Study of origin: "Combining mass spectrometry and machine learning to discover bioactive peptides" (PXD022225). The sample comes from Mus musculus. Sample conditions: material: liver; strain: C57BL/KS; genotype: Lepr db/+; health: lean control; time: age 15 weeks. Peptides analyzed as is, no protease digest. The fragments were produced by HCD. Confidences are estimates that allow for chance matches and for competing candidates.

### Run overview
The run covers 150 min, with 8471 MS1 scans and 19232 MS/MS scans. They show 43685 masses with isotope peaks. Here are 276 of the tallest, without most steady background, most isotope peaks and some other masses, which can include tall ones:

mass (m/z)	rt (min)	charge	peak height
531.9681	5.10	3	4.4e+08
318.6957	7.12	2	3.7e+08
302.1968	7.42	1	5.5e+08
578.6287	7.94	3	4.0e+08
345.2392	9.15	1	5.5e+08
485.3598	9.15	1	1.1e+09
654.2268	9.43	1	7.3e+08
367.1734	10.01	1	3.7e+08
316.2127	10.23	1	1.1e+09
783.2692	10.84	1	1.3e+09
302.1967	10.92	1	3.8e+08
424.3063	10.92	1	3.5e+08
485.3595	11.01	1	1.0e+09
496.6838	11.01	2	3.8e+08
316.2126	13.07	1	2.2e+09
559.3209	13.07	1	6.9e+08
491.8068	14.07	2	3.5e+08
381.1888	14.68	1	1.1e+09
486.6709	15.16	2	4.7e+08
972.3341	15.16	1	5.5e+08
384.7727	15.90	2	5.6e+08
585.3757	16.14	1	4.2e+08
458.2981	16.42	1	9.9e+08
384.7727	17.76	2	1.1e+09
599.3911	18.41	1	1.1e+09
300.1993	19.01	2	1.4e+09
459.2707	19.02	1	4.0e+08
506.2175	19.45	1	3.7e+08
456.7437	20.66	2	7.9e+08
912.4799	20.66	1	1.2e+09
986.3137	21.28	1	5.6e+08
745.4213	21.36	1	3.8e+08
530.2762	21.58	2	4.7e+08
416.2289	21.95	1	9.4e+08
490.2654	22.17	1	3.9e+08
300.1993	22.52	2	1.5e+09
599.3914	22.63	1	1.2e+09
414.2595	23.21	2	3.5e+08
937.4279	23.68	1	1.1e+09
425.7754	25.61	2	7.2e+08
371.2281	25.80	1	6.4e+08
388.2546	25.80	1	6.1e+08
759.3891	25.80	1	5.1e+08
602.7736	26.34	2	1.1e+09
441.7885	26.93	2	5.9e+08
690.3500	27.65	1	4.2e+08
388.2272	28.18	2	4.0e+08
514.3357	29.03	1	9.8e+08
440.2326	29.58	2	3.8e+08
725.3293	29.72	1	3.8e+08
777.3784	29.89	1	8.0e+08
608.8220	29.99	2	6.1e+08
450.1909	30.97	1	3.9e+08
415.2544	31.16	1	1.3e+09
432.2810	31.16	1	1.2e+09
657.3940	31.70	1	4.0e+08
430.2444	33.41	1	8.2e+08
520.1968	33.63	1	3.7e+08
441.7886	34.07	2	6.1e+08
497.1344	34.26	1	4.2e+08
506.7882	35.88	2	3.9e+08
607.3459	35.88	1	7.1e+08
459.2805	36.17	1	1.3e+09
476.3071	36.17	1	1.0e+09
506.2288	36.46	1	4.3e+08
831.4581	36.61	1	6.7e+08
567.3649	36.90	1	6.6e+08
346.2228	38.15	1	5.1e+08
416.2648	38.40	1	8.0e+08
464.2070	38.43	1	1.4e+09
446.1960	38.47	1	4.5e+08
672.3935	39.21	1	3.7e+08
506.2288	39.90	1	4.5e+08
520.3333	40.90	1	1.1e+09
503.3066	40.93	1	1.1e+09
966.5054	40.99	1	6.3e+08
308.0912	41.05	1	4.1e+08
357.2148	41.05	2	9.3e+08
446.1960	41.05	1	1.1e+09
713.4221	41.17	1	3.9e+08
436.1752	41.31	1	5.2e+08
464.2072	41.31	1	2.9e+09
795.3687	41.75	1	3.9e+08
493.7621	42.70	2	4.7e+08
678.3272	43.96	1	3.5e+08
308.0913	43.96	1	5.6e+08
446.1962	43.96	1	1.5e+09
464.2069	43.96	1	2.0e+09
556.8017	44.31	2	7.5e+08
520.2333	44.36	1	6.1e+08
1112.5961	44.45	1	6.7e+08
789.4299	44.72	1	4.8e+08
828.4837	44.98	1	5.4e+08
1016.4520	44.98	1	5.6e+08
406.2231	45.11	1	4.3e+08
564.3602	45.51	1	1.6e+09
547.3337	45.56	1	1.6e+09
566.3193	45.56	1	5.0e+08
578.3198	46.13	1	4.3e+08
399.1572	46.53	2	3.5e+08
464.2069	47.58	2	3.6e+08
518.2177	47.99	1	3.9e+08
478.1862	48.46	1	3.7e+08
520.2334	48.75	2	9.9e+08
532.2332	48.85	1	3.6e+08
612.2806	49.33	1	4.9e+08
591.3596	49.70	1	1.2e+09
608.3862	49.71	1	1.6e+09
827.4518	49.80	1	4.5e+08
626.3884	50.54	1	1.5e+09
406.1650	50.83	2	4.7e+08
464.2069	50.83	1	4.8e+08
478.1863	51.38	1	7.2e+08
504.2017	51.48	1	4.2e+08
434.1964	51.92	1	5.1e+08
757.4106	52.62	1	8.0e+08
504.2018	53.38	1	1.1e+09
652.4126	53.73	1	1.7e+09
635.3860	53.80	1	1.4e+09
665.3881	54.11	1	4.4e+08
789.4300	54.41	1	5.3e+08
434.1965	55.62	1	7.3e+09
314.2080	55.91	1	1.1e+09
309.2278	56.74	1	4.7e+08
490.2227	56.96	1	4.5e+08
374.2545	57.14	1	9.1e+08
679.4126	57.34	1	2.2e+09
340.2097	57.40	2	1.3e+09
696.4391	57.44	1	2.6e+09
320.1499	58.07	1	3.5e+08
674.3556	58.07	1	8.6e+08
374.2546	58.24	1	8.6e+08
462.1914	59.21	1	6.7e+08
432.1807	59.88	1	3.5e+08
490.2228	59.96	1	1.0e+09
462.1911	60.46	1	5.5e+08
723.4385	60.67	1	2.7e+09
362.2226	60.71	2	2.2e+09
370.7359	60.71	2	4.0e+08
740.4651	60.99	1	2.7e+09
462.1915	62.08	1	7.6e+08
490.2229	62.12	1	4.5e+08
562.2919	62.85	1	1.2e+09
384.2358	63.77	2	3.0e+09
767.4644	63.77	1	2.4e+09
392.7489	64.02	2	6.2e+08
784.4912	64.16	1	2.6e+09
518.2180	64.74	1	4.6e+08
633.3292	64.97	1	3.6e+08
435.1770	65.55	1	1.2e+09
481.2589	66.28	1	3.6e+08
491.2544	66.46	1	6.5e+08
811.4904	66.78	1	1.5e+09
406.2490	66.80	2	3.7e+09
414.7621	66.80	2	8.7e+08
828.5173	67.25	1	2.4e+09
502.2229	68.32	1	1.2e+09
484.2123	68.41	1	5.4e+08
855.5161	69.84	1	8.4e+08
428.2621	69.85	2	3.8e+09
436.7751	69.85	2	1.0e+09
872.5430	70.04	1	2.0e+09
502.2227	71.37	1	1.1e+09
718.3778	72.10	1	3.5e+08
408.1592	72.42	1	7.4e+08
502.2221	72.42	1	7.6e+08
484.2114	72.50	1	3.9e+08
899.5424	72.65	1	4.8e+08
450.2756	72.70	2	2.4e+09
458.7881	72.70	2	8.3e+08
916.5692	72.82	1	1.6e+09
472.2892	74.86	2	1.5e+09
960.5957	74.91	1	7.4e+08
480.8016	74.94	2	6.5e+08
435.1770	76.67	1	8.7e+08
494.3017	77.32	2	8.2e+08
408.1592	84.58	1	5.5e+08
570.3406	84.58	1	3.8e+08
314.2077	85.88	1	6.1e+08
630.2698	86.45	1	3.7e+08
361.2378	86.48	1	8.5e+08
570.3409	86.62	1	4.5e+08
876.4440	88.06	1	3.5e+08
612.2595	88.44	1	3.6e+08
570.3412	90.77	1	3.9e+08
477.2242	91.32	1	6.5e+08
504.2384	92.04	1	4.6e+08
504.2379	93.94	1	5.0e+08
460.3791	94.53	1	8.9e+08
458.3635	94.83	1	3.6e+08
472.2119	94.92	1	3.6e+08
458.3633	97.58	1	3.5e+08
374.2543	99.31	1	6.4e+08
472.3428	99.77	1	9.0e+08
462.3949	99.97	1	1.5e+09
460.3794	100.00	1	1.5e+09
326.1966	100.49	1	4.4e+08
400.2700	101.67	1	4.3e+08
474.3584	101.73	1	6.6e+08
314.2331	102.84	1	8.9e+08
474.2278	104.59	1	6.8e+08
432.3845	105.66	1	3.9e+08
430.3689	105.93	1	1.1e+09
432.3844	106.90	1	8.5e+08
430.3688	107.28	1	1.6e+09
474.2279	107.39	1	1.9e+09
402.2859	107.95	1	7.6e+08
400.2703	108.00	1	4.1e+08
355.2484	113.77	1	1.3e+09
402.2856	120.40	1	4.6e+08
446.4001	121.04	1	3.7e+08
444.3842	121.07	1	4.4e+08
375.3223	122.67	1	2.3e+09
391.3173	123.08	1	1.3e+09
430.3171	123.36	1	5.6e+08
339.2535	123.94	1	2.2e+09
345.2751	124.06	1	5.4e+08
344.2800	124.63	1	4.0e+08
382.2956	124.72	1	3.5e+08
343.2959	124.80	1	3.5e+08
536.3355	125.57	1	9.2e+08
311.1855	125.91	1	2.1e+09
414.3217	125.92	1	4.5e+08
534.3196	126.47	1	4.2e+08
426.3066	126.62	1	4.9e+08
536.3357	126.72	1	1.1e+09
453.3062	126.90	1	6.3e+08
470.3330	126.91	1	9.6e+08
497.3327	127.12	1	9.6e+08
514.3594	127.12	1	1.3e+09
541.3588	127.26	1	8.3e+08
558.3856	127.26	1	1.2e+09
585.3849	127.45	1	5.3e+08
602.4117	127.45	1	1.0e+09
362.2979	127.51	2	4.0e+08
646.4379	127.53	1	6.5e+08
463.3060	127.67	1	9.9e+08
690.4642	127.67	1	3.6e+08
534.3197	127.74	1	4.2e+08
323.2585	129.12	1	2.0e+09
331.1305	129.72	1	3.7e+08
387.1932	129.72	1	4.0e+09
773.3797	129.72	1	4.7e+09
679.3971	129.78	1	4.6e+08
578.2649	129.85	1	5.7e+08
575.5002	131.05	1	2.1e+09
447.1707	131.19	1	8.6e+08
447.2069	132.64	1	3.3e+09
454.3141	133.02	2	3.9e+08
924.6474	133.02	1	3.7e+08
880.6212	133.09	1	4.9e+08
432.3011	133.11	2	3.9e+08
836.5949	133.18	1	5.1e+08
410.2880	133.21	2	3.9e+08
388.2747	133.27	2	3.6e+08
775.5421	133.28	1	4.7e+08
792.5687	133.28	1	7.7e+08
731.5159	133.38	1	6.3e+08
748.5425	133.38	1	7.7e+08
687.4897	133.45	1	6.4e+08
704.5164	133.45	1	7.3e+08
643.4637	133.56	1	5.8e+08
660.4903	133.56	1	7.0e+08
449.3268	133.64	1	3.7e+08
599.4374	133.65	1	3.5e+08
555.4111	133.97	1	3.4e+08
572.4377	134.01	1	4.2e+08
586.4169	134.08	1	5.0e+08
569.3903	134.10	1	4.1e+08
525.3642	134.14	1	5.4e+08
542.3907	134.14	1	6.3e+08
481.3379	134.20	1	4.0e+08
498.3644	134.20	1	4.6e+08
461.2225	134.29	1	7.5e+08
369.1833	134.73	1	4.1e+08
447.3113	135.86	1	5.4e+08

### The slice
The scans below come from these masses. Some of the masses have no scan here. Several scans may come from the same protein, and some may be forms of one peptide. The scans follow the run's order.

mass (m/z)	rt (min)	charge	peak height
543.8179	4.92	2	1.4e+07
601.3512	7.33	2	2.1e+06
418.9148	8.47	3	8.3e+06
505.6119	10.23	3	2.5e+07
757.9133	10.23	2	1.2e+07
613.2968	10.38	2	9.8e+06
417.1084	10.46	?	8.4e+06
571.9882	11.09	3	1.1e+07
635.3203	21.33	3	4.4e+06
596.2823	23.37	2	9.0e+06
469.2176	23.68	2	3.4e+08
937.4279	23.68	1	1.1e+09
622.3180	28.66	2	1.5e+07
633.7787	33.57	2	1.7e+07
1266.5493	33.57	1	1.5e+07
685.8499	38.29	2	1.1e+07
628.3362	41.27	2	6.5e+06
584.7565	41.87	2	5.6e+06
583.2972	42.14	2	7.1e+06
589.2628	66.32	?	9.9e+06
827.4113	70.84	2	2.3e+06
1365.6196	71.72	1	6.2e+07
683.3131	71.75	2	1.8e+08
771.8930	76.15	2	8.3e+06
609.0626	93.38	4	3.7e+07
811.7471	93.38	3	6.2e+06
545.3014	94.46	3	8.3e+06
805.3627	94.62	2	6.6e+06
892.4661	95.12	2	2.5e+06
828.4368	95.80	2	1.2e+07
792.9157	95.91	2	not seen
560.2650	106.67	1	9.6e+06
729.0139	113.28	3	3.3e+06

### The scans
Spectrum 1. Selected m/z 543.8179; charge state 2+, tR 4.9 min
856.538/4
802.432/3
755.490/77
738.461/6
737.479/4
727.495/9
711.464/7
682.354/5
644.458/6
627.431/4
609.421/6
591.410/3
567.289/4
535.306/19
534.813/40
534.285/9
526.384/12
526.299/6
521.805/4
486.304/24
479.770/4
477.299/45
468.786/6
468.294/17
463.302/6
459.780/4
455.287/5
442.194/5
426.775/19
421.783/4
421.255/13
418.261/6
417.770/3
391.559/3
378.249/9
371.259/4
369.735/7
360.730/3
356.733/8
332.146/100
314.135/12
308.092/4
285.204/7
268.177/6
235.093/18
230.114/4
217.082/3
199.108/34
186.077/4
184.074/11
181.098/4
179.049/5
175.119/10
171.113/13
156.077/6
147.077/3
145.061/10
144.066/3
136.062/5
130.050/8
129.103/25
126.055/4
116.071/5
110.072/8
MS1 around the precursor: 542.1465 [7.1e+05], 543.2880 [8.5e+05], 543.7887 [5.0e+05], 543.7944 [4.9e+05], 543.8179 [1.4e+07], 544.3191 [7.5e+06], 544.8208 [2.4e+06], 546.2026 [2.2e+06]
Best match: KRLKTQPTD
Match probability: 99%
Peak annotations:
  332.146 y3
  755.490 b6
  477.299 b8++
  534.813 precursor-H2O++
  199.108 internal PT
  426.775 b7++
  535.306 precursor-NH3++
  235.093 y2
  468.294 b8-H2O++
  171.113 internal PT-CO
  526.384 b4
  314.135 y3-H2O
  378.249 b6++
  727.495 a6
  285.204 b2
  369.735 b6-NH3++
  268.177 b2-NH3
  468.786 b8-NH3++
  738.461 b6-NH3
  609.421 b5-H2O
  418.261 b7-NH3++
  442.194 y4-H2O
  181.098 internal PT-H2O
  737.479 b6-H2O
  479.770 y8++
  230.114 internal TQ
  627.431 b5
  217.082 y2-H2O
  802.432 y7
  417.770 b7-H2O++

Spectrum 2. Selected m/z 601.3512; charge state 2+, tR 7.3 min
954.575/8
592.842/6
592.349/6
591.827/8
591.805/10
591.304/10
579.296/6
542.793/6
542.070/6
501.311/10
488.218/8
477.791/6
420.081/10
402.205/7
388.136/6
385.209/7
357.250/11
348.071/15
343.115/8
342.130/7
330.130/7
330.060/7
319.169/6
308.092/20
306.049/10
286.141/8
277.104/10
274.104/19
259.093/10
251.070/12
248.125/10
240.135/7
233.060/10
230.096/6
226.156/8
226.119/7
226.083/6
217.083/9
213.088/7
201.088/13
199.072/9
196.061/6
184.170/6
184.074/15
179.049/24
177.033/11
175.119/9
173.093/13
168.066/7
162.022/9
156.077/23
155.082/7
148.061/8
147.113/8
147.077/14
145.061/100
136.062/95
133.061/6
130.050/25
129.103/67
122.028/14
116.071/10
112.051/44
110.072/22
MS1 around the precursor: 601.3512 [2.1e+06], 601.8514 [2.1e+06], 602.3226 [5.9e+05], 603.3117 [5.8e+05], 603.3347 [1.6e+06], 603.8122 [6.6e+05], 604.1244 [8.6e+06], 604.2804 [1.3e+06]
Best match: AEEVKRLKTQ
Match probability: 90%
Peak annotations:
  130.050 y1-NH3
  147.077 y1
  201.088 b2
  173.093 a2
  248.125 y2
  501.311 y8++
  954.575 b8
  330.130 b3
  592.842 precursor-NH3++
  592.349 precursor-H2O++
  477.791 b8++

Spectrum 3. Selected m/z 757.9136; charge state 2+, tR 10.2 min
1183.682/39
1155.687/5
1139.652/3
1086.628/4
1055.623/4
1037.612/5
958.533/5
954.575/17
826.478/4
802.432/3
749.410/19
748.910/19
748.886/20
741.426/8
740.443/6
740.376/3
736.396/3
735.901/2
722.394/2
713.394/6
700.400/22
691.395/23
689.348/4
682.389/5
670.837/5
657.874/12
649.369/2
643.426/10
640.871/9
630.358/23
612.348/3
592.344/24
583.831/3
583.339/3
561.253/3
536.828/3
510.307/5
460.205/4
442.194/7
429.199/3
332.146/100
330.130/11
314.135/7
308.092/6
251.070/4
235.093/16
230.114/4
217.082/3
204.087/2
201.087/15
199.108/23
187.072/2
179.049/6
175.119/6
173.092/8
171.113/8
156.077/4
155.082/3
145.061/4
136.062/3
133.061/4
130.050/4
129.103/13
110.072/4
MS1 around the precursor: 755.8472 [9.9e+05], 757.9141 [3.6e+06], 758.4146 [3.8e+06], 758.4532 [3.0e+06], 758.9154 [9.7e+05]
Relative to scan 2, this peptide measures about 313.12 Da heavier. Recurring here: that scan's b2, b3 and b8. Moved by the same mass, divided by the ion's charge: that scan's y1 to 460.205 (y4 here), y2 to 561.253 (y5 here), y8++ to 657.874 (y11++ here).
Best match: AEEVKRLKTQPTD
Match probability: 99%
Peak annotations:
  332.146 y3
  1183.682 b10
  592.344 b10++
  691.395 b12++
  199.108 internal PT
  749.410 precursor-H2O++ isotope
  748.910 precursor-H2O++
  954.575 b8
  235.093 y2
  201.087 b2
  657.874 y11++
  330.130 b3
  640.871 b11++
  173.092 a2
  171.113 internal PT-CO
  442.194 y4-H2O
  314.135 y3-H2O
  713.394 b6
  1155.687 a10
  958.533 y8
  1037.612 b9-H2O
  682.389 b12-H2O++
  460.205 y4
  230.114 internal TQ
  1086.628 y9
  826.478 b7
  689.348 y6
  1055.623 b9
  583.339 b10-H2O++
  429.199 b4
  583.831 b10-NH3++
  802.432 y7
  217.082 y2-H2O
  561.253 y5
  722.394 y12++

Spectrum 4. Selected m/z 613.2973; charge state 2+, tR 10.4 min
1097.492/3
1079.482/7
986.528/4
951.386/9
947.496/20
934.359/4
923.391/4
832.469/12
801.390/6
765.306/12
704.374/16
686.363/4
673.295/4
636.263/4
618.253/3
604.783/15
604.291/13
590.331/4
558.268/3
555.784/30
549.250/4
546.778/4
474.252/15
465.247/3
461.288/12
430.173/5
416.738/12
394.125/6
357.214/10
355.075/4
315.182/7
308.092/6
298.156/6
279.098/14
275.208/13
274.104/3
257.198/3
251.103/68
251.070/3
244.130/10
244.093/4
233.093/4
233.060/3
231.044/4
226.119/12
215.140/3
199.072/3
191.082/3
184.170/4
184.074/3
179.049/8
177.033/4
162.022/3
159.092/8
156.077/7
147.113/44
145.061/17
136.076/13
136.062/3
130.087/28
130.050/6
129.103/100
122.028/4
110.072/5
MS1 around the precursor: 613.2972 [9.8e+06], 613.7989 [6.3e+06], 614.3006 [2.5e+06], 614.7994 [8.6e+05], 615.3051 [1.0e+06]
Best match: DYDKNEWKK
Match probability: 99%
Peak annotations:
  129.103 y1-H2O
  251.103 a2
  147.113 y1
  555.784 y8++
  130.087 y1-NH3
  947.496 y7
  704.374 y5
  474.252 y7++
  604.783 precursor-NH3++
  279.098 b2
  275.208 y2
  136.076 Imm-Y
  604.291 precursor-H2O++
  461.288 y3
  765.306 b6
  832.469 y6
  416.738 y6++
  244.130 internal DK
  951.386 b7
  159.092 Imm-W
  1079.482 b8
  315.182 internal WK
  394.125 b3
  430.173 internal NEW
  923.391 a7
  244.093 internal NE
  686.363 y5-H2O
  636.263 b5
  546.778 y8-H2O++
  590.331 y4
  934.359 b7-NH3
  257.198 y2-H2O
  558.268 internal KNEW
  618.253 b5-H2O
  465.247 y7-H2O++

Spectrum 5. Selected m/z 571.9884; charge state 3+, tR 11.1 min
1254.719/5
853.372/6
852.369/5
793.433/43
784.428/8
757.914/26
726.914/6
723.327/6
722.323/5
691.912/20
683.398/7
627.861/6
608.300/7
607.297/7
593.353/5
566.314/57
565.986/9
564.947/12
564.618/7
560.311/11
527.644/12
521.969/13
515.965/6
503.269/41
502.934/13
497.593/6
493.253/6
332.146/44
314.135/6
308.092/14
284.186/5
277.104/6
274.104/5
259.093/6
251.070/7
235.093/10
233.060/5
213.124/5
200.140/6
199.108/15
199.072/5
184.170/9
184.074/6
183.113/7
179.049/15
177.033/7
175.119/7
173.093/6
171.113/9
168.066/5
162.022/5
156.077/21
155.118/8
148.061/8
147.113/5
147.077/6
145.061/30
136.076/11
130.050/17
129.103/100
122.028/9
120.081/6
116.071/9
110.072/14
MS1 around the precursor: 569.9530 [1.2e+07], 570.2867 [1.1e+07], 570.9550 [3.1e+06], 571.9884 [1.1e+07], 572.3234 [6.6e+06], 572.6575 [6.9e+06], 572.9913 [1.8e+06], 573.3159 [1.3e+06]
Compared with scan 3, the neutral mass is about 199.13 Da heavier. Recurring here: that scan's y2 and y3. Shifted by that mass, divided by the ion's charge: that scan's b10++ to 691.912 (b12++ here).
Best match: KAAEEVKRLKTQPTD
Match probability: 90%
Peak annotations:
  566.314 precursor-NH3+++
  332.146 y3
  793.433 y14++
  757.914 y13++
  691.912 b12++
  235.093 y2
  565.986 precursor-H2O+++
  784.428 y7-H2O
  683.398 b12-NH3++
  183.113 b2-NH3
  314.135 y3-H2O
  200.140 b2
  593.353 y10++

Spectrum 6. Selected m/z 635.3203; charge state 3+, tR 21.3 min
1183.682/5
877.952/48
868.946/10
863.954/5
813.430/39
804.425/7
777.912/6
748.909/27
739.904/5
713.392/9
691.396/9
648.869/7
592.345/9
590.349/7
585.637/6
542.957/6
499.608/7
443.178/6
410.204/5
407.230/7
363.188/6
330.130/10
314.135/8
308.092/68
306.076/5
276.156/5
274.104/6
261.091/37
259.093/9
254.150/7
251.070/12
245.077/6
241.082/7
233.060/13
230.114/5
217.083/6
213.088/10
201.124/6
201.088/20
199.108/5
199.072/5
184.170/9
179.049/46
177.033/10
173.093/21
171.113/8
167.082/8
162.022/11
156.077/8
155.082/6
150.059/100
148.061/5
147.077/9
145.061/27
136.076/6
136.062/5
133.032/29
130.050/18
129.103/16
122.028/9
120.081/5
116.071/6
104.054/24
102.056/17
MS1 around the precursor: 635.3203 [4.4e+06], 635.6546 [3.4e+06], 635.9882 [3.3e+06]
Compared with scan 3, this peptide measures about 389.13 Da heavier. Shared peaks include that scan's b2, b3, b6, b10, b10++ and b12++.
Best match: AEEVKRLKTQPTDEEM
Match probability: 99%
Peak annotations:
  150.059 y1
  877.952 b15++
  813.430 b14++
  261.091 y2-H2O
  748.909 b13++
  104.054 Imm-M
  173.093 a2
  201.088 b2
  102.056 Imm-E
  330.130 b3
  868.946 b15-H2O++
  592.345 b10++
  259.093 internal EE
  713.392 b6
  691.396 b12++
  314.135 internal PTD
  171.113 internal PT-CO
  241.082 internal EE-H2O
  804.425 b14-H2O++
  217.083 internal TD
  245.077 internal DE
  443.178 internal PTDE
  199.108 internal PT
  199.072 internal TD-H2O
  230.114 internal TQ
  1183.682 b10
  739.904 b13-H2O++

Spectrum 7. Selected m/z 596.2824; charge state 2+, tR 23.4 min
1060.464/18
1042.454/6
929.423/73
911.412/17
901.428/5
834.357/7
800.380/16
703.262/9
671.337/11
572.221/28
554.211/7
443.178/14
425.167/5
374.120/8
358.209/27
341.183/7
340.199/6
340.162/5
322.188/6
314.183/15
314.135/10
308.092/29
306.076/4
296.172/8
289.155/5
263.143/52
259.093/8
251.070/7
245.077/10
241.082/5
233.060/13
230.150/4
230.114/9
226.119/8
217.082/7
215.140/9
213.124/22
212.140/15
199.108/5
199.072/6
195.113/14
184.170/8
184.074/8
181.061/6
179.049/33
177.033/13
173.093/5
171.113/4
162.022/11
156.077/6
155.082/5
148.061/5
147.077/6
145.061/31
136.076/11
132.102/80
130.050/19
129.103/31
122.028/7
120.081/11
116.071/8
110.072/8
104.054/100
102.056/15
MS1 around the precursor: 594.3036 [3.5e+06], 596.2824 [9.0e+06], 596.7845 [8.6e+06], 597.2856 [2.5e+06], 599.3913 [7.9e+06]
Best match: KTQPTDEEML
Match probability: 99%
Peak annotations:
  104.054 Imm-M
  132.102 y1
  929.423 b8
  263.143 y2
  572.221 internal PTDEE
  358.209 b3
  213.124 b2-NH3
  1060.464 b9
  911.412 b8-H2O
  800.380 b7
  212.140 b2-H2O
  102.056 Imm-E
  443.178 internal PTDE
  671.337 b6
  245.077 internal DE
  314.135 internal PTD
  230.114 internal TQ
  703.262 internal PTDEEM
  259.093 internal EE
  226.119 internal QP
  374.120 internal DEE
  341.183 b3-NH3
  834.357 y7
  217.082 internal TD
  340.199 b3-H2O
  1042.454 b9-H2O
  199.072 internal TD-H2O
  199.108 internal PT
  901.428 a8
  241.082 internal EE-H2O
  230.150 b2
  171.113 internal PT-CO

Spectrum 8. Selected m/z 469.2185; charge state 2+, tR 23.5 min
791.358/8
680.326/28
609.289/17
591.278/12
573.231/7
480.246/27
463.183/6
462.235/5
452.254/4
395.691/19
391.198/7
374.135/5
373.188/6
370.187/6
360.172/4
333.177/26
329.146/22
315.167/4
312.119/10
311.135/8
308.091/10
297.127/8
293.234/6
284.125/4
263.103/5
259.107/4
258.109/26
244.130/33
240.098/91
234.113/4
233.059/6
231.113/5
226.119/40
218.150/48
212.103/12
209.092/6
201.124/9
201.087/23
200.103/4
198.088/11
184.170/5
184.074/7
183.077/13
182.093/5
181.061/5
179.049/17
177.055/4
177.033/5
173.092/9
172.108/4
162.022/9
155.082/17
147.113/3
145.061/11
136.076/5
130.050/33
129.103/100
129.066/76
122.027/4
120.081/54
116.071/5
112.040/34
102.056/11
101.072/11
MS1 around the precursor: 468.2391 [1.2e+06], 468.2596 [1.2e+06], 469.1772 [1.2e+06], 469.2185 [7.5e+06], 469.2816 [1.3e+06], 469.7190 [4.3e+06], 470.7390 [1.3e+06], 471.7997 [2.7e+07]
Best match: (+42.01)-SQAEFDKA
Match probability: 99%
Peak annotations:
  240.098 b2-H2O
  120.081 Imm-F
  218.150 y2
  130.050 b1
  244.130 internal DK
  680.326 y6
  480.246 y4
  258.109 b2
  333.177 y3
  201.087 internal AE
  329.146 b3
  395.691 y7-H2O++
  609.289 y5
  183.077 internal AE-H2O
  591.278 y5-H2O
  101.072 Imm-Q
  102.056 a1
  312.119 b3-NH3
  201.124 y2-NH3
  173.092 internal AE-CO
  311.135 b3-H2O
  791.358 y7-NH3
  391.198 internal FDK
  463.183 internal AEFD
  263.103 internal FD
  462.235 y4-H2O
  200.103 internal QA
  172.108 internal QA-CO
  315.167 y3-H2O

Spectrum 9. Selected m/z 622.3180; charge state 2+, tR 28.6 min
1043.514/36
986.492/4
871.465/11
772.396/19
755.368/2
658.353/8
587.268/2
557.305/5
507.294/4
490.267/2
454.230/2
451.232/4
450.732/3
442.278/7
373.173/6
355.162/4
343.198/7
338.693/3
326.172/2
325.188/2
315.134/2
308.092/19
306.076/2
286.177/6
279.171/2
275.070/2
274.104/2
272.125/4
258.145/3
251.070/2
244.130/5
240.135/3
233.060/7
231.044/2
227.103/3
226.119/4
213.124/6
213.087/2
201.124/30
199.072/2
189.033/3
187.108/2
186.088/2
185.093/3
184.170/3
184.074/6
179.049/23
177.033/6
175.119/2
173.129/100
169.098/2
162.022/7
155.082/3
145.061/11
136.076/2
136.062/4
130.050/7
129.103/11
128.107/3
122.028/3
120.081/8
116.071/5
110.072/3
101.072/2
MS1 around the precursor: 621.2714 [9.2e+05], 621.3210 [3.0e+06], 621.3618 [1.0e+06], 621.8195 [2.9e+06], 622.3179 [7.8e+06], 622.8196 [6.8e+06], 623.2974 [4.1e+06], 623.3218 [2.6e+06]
Best match: TVGDVNTDRPGL
Match probability: 99%
Peak annotations:
  173.129 a2
  1043.514 y10
  201.124 b2
  772.396 y7
  871.465 y8
  658.353 y6
  442.278 y4
  373.173 b4
  286.177 y3
  557.305 y5
  272.125 internal VGD
  355.162 b4-H2O
  986.492 y9
  258.145 b3
  155.082 internal PG
  240.135 b3-H2O
  755.368 y7-NH3
  454.230 b5-H2O

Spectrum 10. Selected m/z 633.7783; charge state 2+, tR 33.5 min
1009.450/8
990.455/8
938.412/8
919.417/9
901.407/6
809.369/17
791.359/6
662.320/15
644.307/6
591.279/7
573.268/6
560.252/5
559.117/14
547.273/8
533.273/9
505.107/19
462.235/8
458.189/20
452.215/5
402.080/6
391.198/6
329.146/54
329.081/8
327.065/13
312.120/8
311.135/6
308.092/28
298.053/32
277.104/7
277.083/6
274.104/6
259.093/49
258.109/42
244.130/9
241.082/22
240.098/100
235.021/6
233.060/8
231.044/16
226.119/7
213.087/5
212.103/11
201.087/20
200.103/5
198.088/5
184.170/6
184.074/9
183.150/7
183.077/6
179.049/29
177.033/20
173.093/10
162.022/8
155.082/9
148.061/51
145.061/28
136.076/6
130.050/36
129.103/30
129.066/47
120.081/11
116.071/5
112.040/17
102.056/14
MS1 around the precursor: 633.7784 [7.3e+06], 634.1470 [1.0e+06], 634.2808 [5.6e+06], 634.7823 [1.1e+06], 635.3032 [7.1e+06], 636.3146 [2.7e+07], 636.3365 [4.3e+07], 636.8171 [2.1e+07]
Against scan 8, the neutral mass is about 329.12 Da heavier. Shared peaks include scan 8's b1, b2 and b3. Shifted by that mass: that scan's y2 to 547.273 (y5 here), y4 to 809.369 (y7 here), y5 to 938.412 (y8 here), y6 to 1009.450 (y9 here).
Best match: (+42.01)-SQAEFDKAAEE
Match probability: 99%
Peak annotations:
  240.098 b2-H2O
  329.146 b3
  148.061 y1
  259.093 y2-H2O
  258.109 b2
  130.050 b1
  241.082 b2-NH3
  201.087 internal AE
  458.189 b4
  809.369 y7
  102.056 a1
  120.081 Imm-F
  173.093 internal AE-CO
  919.417 b8
  244.130 internal DK
  938.412 y8
  990.455 b9
  462.235 internal FDKA
  547.273 y5
  1009.450 y9
  312.120 b3-NH3
  277.104 y2
  391.198 internal FDK
  311.135 b3-H2O
  791.359 y7-H2O
  901.407 b8-H2O
  183.077 internal AE-H2O
  560.252 b10++
  200.103 internal QA

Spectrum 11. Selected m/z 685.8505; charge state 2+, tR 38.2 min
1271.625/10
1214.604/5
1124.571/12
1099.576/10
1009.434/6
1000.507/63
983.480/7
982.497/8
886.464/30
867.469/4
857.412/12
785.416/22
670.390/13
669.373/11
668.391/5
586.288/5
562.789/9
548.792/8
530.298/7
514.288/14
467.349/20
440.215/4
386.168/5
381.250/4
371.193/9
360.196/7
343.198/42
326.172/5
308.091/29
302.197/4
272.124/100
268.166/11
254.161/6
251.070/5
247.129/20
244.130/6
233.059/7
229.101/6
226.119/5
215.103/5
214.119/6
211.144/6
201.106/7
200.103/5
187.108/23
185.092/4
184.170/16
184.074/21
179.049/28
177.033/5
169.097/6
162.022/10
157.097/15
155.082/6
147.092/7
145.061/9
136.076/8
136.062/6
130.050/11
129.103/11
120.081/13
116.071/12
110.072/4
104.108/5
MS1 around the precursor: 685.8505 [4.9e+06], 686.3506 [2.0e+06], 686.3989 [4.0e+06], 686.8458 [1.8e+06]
Best match: VGDVNTDRPGLLD
Match probability: 99%
Peak annotations:
  272.124 b3
  1000.507 y9
  343.198 a4
  886.464 y8
  187.108 internal DV-CO
  785.416 y7
  247.129 y2
  157.097 b2
  514.288 y5
  670.390 y6
  857.412 b8
  1124.571 b11
  129.103 a2
  268.166 internal PGL
  1099.576 y10
  1271.625 y12
  371.193 b4
  562.789 b11++
  982.497 y9-H2O
  983.480 y9-NH3
  254.161 internal RP
  214.119 internal VN
  155.082 internal PG
  244.130 a3
  215.103 internal DV
  586.288 b6
  386.168 internal GDVN
  1214.604 y11
  381.250 internal PGLL

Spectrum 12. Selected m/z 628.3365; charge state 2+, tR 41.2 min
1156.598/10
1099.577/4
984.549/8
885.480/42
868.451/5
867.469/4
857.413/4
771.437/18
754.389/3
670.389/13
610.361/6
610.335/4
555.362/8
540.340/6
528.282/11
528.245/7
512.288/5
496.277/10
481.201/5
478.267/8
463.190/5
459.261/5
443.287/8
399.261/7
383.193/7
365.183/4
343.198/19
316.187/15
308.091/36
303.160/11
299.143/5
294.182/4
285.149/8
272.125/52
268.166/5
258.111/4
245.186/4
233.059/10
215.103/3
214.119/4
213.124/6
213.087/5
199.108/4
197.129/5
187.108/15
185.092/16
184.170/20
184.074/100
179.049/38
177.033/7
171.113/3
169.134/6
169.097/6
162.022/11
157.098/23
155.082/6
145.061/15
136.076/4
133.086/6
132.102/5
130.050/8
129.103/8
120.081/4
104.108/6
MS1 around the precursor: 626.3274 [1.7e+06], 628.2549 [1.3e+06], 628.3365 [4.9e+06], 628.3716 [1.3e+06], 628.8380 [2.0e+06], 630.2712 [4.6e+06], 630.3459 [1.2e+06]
Compared with scan 11, the neutral mass is about 115.03 Da lighter. Recurring here: scan 11's b2, b3 and b8. Moved by the same mass: scan 11's y2 to 132.102 (y1 here), y5 to 399.261 (y4 here), y6 to 555.362 (y5 here), y7 to 670.389 (y6 here), y8 to 771.437 (y7 here).
Best match: VGDVNTDRPGLL
Match probability: 99%
Peak annotations:
  272.125 b3
  885.480 y8
  157.098 b2
  771.437 y7
  670.389 y6
  1156.598 y11
  555.362 y5
  129.103 a2
  984.549 y9
  399.261 y4
  268.166 internal PGL
  132.102 y1
  868.451 y8-NH3
  867.469 y8-H2O
  245.186 y2
  1099.577 y10
  857.413 b8

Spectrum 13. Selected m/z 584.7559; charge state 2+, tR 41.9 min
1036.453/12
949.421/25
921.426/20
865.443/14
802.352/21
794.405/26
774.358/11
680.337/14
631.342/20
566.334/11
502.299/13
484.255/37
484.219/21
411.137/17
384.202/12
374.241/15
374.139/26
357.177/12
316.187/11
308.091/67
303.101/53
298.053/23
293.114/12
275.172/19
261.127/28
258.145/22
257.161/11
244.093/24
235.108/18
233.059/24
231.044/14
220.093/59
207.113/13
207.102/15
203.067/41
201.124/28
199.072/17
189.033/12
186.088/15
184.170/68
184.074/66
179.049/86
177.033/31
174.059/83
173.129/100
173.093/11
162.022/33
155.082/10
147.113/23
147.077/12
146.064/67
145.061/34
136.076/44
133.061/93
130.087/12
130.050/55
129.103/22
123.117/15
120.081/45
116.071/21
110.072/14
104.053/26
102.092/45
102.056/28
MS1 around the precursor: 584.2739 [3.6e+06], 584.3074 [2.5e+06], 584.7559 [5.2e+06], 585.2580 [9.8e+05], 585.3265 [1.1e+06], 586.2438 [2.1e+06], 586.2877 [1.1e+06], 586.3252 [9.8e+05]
Best match: (+42.01)-MDQARSAFSN
Match probability: 90%
Peak annotations:
  133.061 y1
  174.059 b1
  146.064 a1
  220.093 y2
  120.081 Imm-F
  203.067 y2-NH3
  104.053 Imm-M
  949.421 b8
  802.352 b7
  921.426 a8
  1036.453 b9
  774.358 a7

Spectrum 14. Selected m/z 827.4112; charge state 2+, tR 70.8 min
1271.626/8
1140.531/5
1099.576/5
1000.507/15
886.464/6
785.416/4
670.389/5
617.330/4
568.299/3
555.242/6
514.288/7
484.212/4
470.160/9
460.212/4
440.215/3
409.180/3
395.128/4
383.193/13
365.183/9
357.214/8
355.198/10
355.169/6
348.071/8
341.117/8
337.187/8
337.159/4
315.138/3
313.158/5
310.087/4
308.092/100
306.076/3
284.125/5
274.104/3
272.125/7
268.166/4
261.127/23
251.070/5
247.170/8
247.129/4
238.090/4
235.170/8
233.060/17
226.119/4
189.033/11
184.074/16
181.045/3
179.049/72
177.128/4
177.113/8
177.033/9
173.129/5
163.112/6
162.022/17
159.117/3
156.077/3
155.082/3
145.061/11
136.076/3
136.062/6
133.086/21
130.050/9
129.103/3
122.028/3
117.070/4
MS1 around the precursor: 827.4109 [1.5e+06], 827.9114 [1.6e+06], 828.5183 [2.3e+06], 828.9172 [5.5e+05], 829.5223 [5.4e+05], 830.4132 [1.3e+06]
Relative to scan 11, the neutral mass is about 283.12 Da heavier. Shared peaks include that scan's y2, y5, y6, y7, y8, y9, y10 and y12. Shifted by that mass: that scan's b2 to 440.215 (b5 here), b3 to 555.242 (b6 here), b8 to 1140.531 (b11 here).
Best match: (-17.03)-QATVGDVNTDRPGLLD
Match probability: 99%
Peak annotations:
  1000.507 y9
  383.193 b4
  355.198 a4
  365.183 b4-H2O
  1271.626 y12
  514.288 y5
  555.242 b6
  886.464 y8
  670.389 y6
  1099.576 y10
  1140.531 b11
  284.125 b3
  247.129 y2
  785.416 y7
  440.215 b5
  155.082 a2

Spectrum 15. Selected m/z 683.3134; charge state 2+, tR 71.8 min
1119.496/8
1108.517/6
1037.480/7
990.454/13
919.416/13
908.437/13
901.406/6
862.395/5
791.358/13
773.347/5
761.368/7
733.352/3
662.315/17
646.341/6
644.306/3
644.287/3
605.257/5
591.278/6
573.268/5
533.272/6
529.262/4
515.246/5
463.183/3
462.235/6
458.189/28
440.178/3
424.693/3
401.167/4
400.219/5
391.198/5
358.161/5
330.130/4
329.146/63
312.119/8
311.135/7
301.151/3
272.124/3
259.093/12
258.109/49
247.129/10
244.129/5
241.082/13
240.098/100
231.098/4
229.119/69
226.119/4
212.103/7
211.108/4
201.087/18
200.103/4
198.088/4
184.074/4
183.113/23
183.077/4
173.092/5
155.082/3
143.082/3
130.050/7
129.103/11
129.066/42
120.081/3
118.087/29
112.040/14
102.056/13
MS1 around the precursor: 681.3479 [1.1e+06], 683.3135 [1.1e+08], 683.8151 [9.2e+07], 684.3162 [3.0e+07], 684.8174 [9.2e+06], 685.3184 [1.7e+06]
Against scan 10, this peptide measures about 99.07 Da heavier. Recurring here: that scan's b1, b2, b3, b4, b8 and b9. Moved by the same mass: that scan's y1 to 247.129 (y2 here), y5 to 646.341 (y6 here), y7 to 908.437 (y8 here), y8 to 1037.480 (y9 here), y9 to 1108.517 (y10 here).
Best match: (+42.01)-SQAEFDKAAEEV
Match probability: 99%
Peak annotations:
  240.098 b2-H2O
  229.119 y2-H2O
  329.146 b3
  258.109 b2
  118.087 y1
  458.189 b4
  201.087 internal AE
  990.454 b9
  102.056 a1
  241.082 b2-NH3
  919.416 b8
  908.437 y8
  259.093 internal EE
  247.129 y2
  1119.496 b10
  312.119 b3-NH3
  130.050 b1
  311.135 b3-H2O
  1037.480 y9
  761.368 y7
  462.235 internal FDKA
  901.406 b8-H2O
  1108.517 y10
  646.341 y6
  605.257 b5
  244.129 internal DK
  173.092 internal AE-CO
  358.161 y3-H2O
  391.198 internal FDK
  400.219 internal KAAE
  183.077 internal AE-H2O
  231.098 internal EE-CO
  330.130 internal AEE
  200.103 internal QA
  401.167 internal AAEE
  424.693 b7++
  440.178 b4-H2O
  463.183 internal AEFD
  272.124 internal AAE
  120.081 Imm-F
  301.151 a3
  143.082 internal AA

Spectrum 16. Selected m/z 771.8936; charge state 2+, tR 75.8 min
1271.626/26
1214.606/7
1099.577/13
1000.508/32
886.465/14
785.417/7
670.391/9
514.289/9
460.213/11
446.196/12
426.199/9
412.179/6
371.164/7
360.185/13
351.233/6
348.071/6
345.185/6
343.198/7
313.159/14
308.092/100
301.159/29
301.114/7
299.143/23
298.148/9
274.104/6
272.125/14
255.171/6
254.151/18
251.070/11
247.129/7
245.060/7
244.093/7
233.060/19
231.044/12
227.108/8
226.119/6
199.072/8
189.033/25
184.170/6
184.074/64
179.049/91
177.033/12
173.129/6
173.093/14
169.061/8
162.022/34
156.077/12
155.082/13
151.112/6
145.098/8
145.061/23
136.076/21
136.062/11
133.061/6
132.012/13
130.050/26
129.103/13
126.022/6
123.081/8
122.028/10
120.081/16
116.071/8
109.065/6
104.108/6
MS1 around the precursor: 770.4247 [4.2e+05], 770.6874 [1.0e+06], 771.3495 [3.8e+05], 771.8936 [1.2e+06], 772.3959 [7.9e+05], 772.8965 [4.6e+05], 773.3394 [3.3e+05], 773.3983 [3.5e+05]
Against scan 11, this peptide measures about 172.09 Da heavier. The peaks in common include scan 11's y5, y6, y7, y8, y9, y10, y11 and y12.
Best match: ATVGDVNTDRPGLLD
Match probability: 99%
Peak annotations:
  1000.508 y9
  1271.626 y12
  254.151 b3-H2O
  173.093 b2
  886.465 y8
  1099.577 y10
  155.082 b2-H2O
  514.289 y5
  426.199 b5-H2O
  670.391 y6
  145.098 a2
  1214.606 y11
  247.129 y2
  785.417 y7

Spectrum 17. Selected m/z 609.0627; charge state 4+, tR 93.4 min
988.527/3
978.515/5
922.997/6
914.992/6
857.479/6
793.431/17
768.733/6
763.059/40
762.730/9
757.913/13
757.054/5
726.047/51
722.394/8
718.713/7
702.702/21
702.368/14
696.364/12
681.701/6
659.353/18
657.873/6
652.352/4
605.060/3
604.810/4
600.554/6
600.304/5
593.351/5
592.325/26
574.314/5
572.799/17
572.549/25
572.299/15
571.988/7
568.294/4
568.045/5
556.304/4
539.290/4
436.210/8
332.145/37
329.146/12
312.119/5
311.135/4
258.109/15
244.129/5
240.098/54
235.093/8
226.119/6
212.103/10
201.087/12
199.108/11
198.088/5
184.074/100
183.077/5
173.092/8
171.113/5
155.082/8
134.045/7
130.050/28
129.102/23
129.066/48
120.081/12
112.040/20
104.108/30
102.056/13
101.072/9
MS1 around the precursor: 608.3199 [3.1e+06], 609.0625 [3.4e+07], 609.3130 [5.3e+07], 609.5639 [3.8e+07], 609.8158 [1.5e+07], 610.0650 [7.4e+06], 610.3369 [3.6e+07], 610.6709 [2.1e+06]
Against scan 15, this peptide measures about 1067.61 Da heavier. Recurring here: scan 15's b1, b2 and b3.
Best match: (+42.01)-SQAEFDKAAEEVKRLKTQPTD
Match probability: 99%
Peak annotations:
  240.098 b2-H2O
  726.047 y19+++
  332.145 y3
  130.050 b1
  702.702 y18+++ isotope
  659.353 y17+++
  793.431 y14++
  258.109 b2
  702.368 y18+++
  102.056 a1
  757.913 y13++
  120.081 Imm-F
  329.146 b3
  101.072 Imm-Q
  722.394 y12++
  235.093 y2
  134.045 y1
  571.988 y15+++
  768.733 y20+++
  914.992 y16++
  657.873 y11++
  857.479 y15++
  593.351 y10++
  978.515 b17-H2O++
  312.119 b3-NH3
  604.810 precursor-NH3++++
  311.135 b3-H2O
  988.527 y17++
  605.060 precursor-NH3++++ isotope

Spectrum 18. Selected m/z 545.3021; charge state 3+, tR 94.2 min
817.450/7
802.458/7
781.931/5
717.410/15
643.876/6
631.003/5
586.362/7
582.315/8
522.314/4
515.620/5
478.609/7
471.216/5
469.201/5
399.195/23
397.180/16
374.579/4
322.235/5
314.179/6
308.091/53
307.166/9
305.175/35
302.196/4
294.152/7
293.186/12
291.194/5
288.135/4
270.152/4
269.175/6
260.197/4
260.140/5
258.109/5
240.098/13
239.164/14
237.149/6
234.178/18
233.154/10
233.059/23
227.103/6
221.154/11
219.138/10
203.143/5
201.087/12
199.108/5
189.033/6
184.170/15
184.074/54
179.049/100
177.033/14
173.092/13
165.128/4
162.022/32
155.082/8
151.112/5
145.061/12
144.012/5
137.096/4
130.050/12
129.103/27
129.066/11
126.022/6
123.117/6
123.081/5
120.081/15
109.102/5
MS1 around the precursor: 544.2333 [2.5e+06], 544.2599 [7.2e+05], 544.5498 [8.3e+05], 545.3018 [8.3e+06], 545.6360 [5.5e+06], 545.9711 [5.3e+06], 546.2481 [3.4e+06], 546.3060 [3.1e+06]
Best match: AEFDKAAEEVKRLK
Match probability: 90%
Peak annotations:
  129.103 y1-H2O
  120.081 Imm-F
  717.410 y12++
  173.092 a2
  201.087 b2
  817.450 precursor++
  478.609 y12+++
  586.362 y10++
  643.876 y11++
  781.931 y13++
  322.235 y5++
  522.314 y9++
  260.197 y2

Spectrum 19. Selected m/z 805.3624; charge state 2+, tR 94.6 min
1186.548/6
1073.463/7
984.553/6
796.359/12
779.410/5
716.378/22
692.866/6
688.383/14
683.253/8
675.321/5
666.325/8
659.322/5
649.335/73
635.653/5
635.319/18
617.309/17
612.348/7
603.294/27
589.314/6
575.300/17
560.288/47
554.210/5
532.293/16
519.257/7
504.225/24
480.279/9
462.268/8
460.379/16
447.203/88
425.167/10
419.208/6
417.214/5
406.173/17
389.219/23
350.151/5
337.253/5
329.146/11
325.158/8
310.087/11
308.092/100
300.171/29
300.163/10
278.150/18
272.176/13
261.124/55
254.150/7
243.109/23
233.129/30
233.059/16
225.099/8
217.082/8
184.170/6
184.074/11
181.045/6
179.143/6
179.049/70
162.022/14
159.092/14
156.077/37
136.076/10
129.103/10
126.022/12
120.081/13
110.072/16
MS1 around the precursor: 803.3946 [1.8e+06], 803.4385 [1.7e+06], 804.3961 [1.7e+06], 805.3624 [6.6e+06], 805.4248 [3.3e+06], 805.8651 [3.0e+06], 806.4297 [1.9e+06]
Best match: QPTDEEMLFIYSH
Match probability: 99%
Peak annotations:
  156.077 y1
  243.109 y2
  406.173 y3
  110.072 Imm-H
  120.081 Imm-F
  796.359 precursor-H2O++
  136.076 Imm-Y
  425.167 b4-NH3
  666.325 y5
  225.099 y2-H2O
  683.253 b6-NH3
  519.257 y4
  1073.463 b9-H2O
  1186.548 b10-H2O
  554.210 b5-NH3
  779.410 y6

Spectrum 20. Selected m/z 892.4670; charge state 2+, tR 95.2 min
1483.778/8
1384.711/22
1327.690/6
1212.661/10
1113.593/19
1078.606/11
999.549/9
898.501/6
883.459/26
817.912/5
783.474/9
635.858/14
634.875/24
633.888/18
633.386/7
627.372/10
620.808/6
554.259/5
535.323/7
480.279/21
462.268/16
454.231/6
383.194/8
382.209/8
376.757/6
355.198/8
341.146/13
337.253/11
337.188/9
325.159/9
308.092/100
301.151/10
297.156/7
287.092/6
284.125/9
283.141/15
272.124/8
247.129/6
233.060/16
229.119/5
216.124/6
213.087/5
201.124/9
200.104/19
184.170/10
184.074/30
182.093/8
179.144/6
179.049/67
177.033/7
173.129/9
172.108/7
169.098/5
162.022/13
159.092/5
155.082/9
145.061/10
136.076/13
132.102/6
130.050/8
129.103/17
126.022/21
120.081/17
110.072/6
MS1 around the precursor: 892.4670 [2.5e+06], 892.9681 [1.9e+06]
Best match: QATVGDVNTDRPGLLDL
Match probability: 99%
Peak annotations:
  883.459 precursor-H2O++
  1384.711 y13
  200.104 b2
  1113.593 y10
  283.141 b3-H2O
  301.151 b3
  1212.661 y11
  627.372 y6
  284.125 b3-NH3
  999.549 y9
  783.474 y7
  382.209 b4-H2O
  1483.778 y14
  383.194 b4-NH3
  272.124 internal VGD
  182.093 b2-H2O
  172.108 a2
  247.129 y2
  132.102 y1
  898.501 y8
  1327.690 y12
  229.119 y2-H2O
  554.259 b6-H2O
  817.912 b16-H2O++

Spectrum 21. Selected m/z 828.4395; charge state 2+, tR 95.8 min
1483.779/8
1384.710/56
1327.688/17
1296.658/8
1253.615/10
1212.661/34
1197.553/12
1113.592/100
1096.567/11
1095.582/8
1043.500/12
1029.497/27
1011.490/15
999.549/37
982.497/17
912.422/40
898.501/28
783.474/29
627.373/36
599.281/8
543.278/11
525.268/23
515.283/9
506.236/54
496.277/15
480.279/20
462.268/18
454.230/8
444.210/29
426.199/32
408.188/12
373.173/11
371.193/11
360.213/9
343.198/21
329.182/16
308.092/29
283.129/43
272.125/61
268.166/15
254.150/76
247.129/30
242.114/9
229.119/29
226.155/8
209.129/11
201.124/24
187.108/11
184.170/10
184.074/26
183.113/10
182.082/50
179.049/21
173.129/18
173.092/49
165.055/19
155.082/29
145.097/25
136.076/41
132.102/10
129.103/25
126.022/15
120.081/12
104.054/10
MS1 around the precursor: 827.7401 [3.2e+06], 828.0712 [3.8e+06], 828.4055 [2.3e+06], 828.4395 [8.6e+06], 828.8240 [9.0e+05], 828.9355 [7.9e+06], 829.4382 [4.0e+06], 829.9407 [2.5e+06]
Against scan 16, this peptide measures about 113.09 Da heavier. Shared peaks include that scan's b2. Shifted by that mass: scan 16's y2 to 360.213 (y3 here), y5 to 627.373 (y6 here), y6 to 783.474 (y7 here), y7 to 898.501 (y8 here), y8 to 999.549 (y9 here).
Best match: ATVGDVNTDRPGLLDL
Match probability: 90%
Peak annotations:
  1113.592 y10
  254.150 b3-H2O
  272.125 internal VGD
  1384.710 y13
  173.092 b2
  999.549 y9
  627.373 y6
  1212.661 y11
  426.199 b5-H2O
  247.129 y2
  444.210 b5
  229.119 y2-H2O
  783.474 y7
  155.082 b2-H2O
  898.501 y8
  1029.497 b10
  145.097 a2
  201.124 internal TV
  525.268 b6-H2O
  173.129 internal TV-CO
  1327.688 y12
  329.182 b4
  496.277 internal PGLLD
  268.166 internal PGL
  1011.490 b10-H2O
  543.278 b6
  371.193 internal VGDV
  373.173 internal TVGD
  1096.567 y10-NH3
  183.113 internal TV-H2O
  132.102 y1
  360.213 y3
  515.283 a6
  1095.582 y10-H2O
  1483.779 y14
  1296.658 b13

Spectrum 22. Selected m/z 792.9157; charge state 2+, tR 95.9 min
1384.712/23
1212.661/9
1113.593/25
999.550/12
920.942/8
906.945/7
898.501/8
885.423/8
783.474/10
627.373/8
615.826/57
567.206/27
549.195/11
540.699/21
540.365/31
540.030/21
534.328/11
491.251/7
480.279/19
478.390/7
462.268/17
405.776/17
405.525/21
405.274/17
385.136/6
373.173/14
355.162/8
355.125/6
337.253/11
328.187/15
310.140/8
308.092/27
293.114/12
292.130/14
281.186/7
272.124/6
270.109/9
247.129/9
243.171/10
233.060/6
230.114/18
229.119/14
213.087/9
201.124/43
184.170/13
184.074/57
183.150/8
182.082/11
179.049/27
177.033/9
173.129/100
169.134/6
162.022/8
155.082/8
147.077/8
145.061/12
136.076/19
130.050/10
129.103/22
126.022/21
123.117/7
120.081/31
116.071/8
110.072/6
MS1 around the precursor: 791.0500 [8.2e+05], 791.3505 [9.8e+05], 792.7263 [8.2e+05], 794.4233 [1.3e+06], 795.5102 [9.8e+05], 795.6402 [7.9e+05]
Against scan 21, the neutral mass is about 71.05 Da lighter. Recurring here: that scan's y2, y6, y7, y8, y9, y10, y11 and y13.
Best match: TVGDVNTDRPGLLDL
Match probability: 99%
Peak annotations:
  173.129 a2
  201.124 b2
  1113.593 y10
  1384.712 y13
  373.173 b4
  229.119 y2-H2O
  999.550 y9
  783.474 y7
  247.129 y2
  1212.661 y11
  355.162 b4-H2O
  627.373 y6
  898.501 y8
  272.124 internal VGD

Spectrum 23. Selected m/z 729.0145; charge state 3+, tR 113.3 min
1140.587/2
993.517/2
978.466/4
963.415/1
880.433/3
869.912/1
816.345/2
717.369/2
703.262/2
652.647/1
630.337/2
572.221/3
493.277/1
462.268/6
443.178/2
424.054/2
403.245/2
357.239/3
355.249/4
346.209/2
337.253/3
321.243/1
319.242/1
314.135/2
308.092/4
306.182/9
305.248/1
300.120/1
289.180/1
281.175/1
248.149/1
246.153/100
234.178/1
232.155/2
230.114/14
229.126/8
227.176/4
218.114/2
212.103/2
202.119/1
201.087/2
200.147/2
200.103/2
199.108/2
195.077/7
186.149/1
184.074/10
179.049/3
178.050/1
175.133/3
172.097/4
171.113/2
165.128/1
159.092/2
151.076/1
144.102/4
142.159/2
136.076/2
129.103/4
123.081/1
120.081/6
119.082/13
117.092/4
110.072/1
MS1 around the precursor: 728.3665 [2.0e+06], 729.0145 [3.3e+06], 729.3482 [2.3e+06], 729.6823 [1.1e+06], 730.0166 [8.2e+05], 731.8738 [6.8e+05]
Best match: TQPTDEEMLFIYSHFKQA
Match probability: 99%
Peak annotations:
  230.114 b2
  120.081 Imm-F
  978.466 y16++
  880.433 y7
  136.076 Imm-Y
  1140.587 y9
  200.103 y2-H2O
  993.517 y8
  201.087 y2-NH3
  717.369 y6
  212.103 b2-H2O
  346.209 y3
  218.114 y2
  630.337 y5
  202.119 a2
  652.647 y16+++
  110.072 Imm-H
  493.277 y4

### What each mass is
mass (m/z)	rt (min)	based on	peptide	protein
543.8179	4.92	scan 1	KRLKTQPTD	Dbi
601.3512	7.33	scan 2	AEEVKRLKTQ	Dbi
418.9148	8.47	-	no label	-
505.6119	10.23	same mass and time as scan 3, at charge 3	AEEVKRLKTQPTD	Dbi
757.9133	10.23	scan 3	AEEVKRLKTQPTD	Dbi
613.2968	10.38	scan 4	DYDKNEWKK	Cox4i1
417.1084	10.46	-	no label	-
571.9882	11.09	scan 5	KAAEEVKRLKTQPTD	Dbi
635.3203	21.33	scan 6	AEEVKRLKTQPTDEEM	Dbi
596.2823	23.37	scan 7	KTQPTDEEML	Dbi
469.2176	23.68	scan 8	(+42.01)-SQAEFDKA	Dbi
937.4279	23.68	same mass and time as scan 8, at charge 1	(+42.01)-SQAEFDKA	Dbi
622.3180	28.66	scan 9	TVGDVNTDRPGL	Dbi
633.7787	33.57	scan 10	(+42.01)-SQAEFDKAAEE	Dbi
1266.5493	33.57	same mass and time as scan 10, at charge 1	(+42.01)-SQAEFDKAAEE	Dbi
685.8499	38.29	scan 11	VGDVNTDRPGLLD	Dbi
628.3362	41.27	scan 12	VGDVNTDRPGLL	Dbi
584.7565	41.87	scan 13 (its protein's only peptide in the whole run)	(+42.01)-MDQARSAFSN	Tfrc (rests on one peptide)
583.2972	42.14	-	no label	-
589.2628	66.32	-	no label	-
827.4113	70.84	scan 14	(-17.03)-QATVGDVNTDRPGLLD	Dbi
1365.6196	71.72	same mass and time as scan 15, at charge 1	(+42.01)-SQAEFDKAAEEV	Dbi
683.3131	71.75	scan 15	(+42.01)-SQAEFDKAAEEV	Dbi
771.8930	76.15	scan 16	ATVGDVNTDRPGLLD	Dbi
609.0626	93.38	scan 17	(+42.01)-SQAEFDKAAEEVKRLKTQPTD	Dbi
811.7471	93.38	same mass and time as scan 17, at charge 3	(+42.01)-SQAEFDKAAEEVKRLKTQPTD	Dbi
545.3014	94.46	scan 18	AEFDKAAEEVKRLK	Dbi
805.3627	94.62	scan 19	QPTDEEMLFIYSH	Dbi
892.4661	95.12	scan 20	QATVGDVNTDRPGLLDL	Dbi
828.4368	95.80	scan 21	ATVGDVNTDRPGLLDL	Dbi
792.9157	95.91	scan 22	TVGDVNTDRPGLLDL	Dbi
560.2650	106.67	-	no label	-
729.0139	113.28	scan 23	TQPTDEEMLFIYSHFKQA	Dbi

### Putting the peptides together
- Scans 1, 2, 3, 5, 6, 7, 8, 9, 10, 11, 12, 14, 15, 16, 17, 18, 19, 20, 21, 22 and 23: 21 peptides of Acyl-CoA-binding protein (Dbi, P31786). These scans cover residues 2-50 of its 87 residues.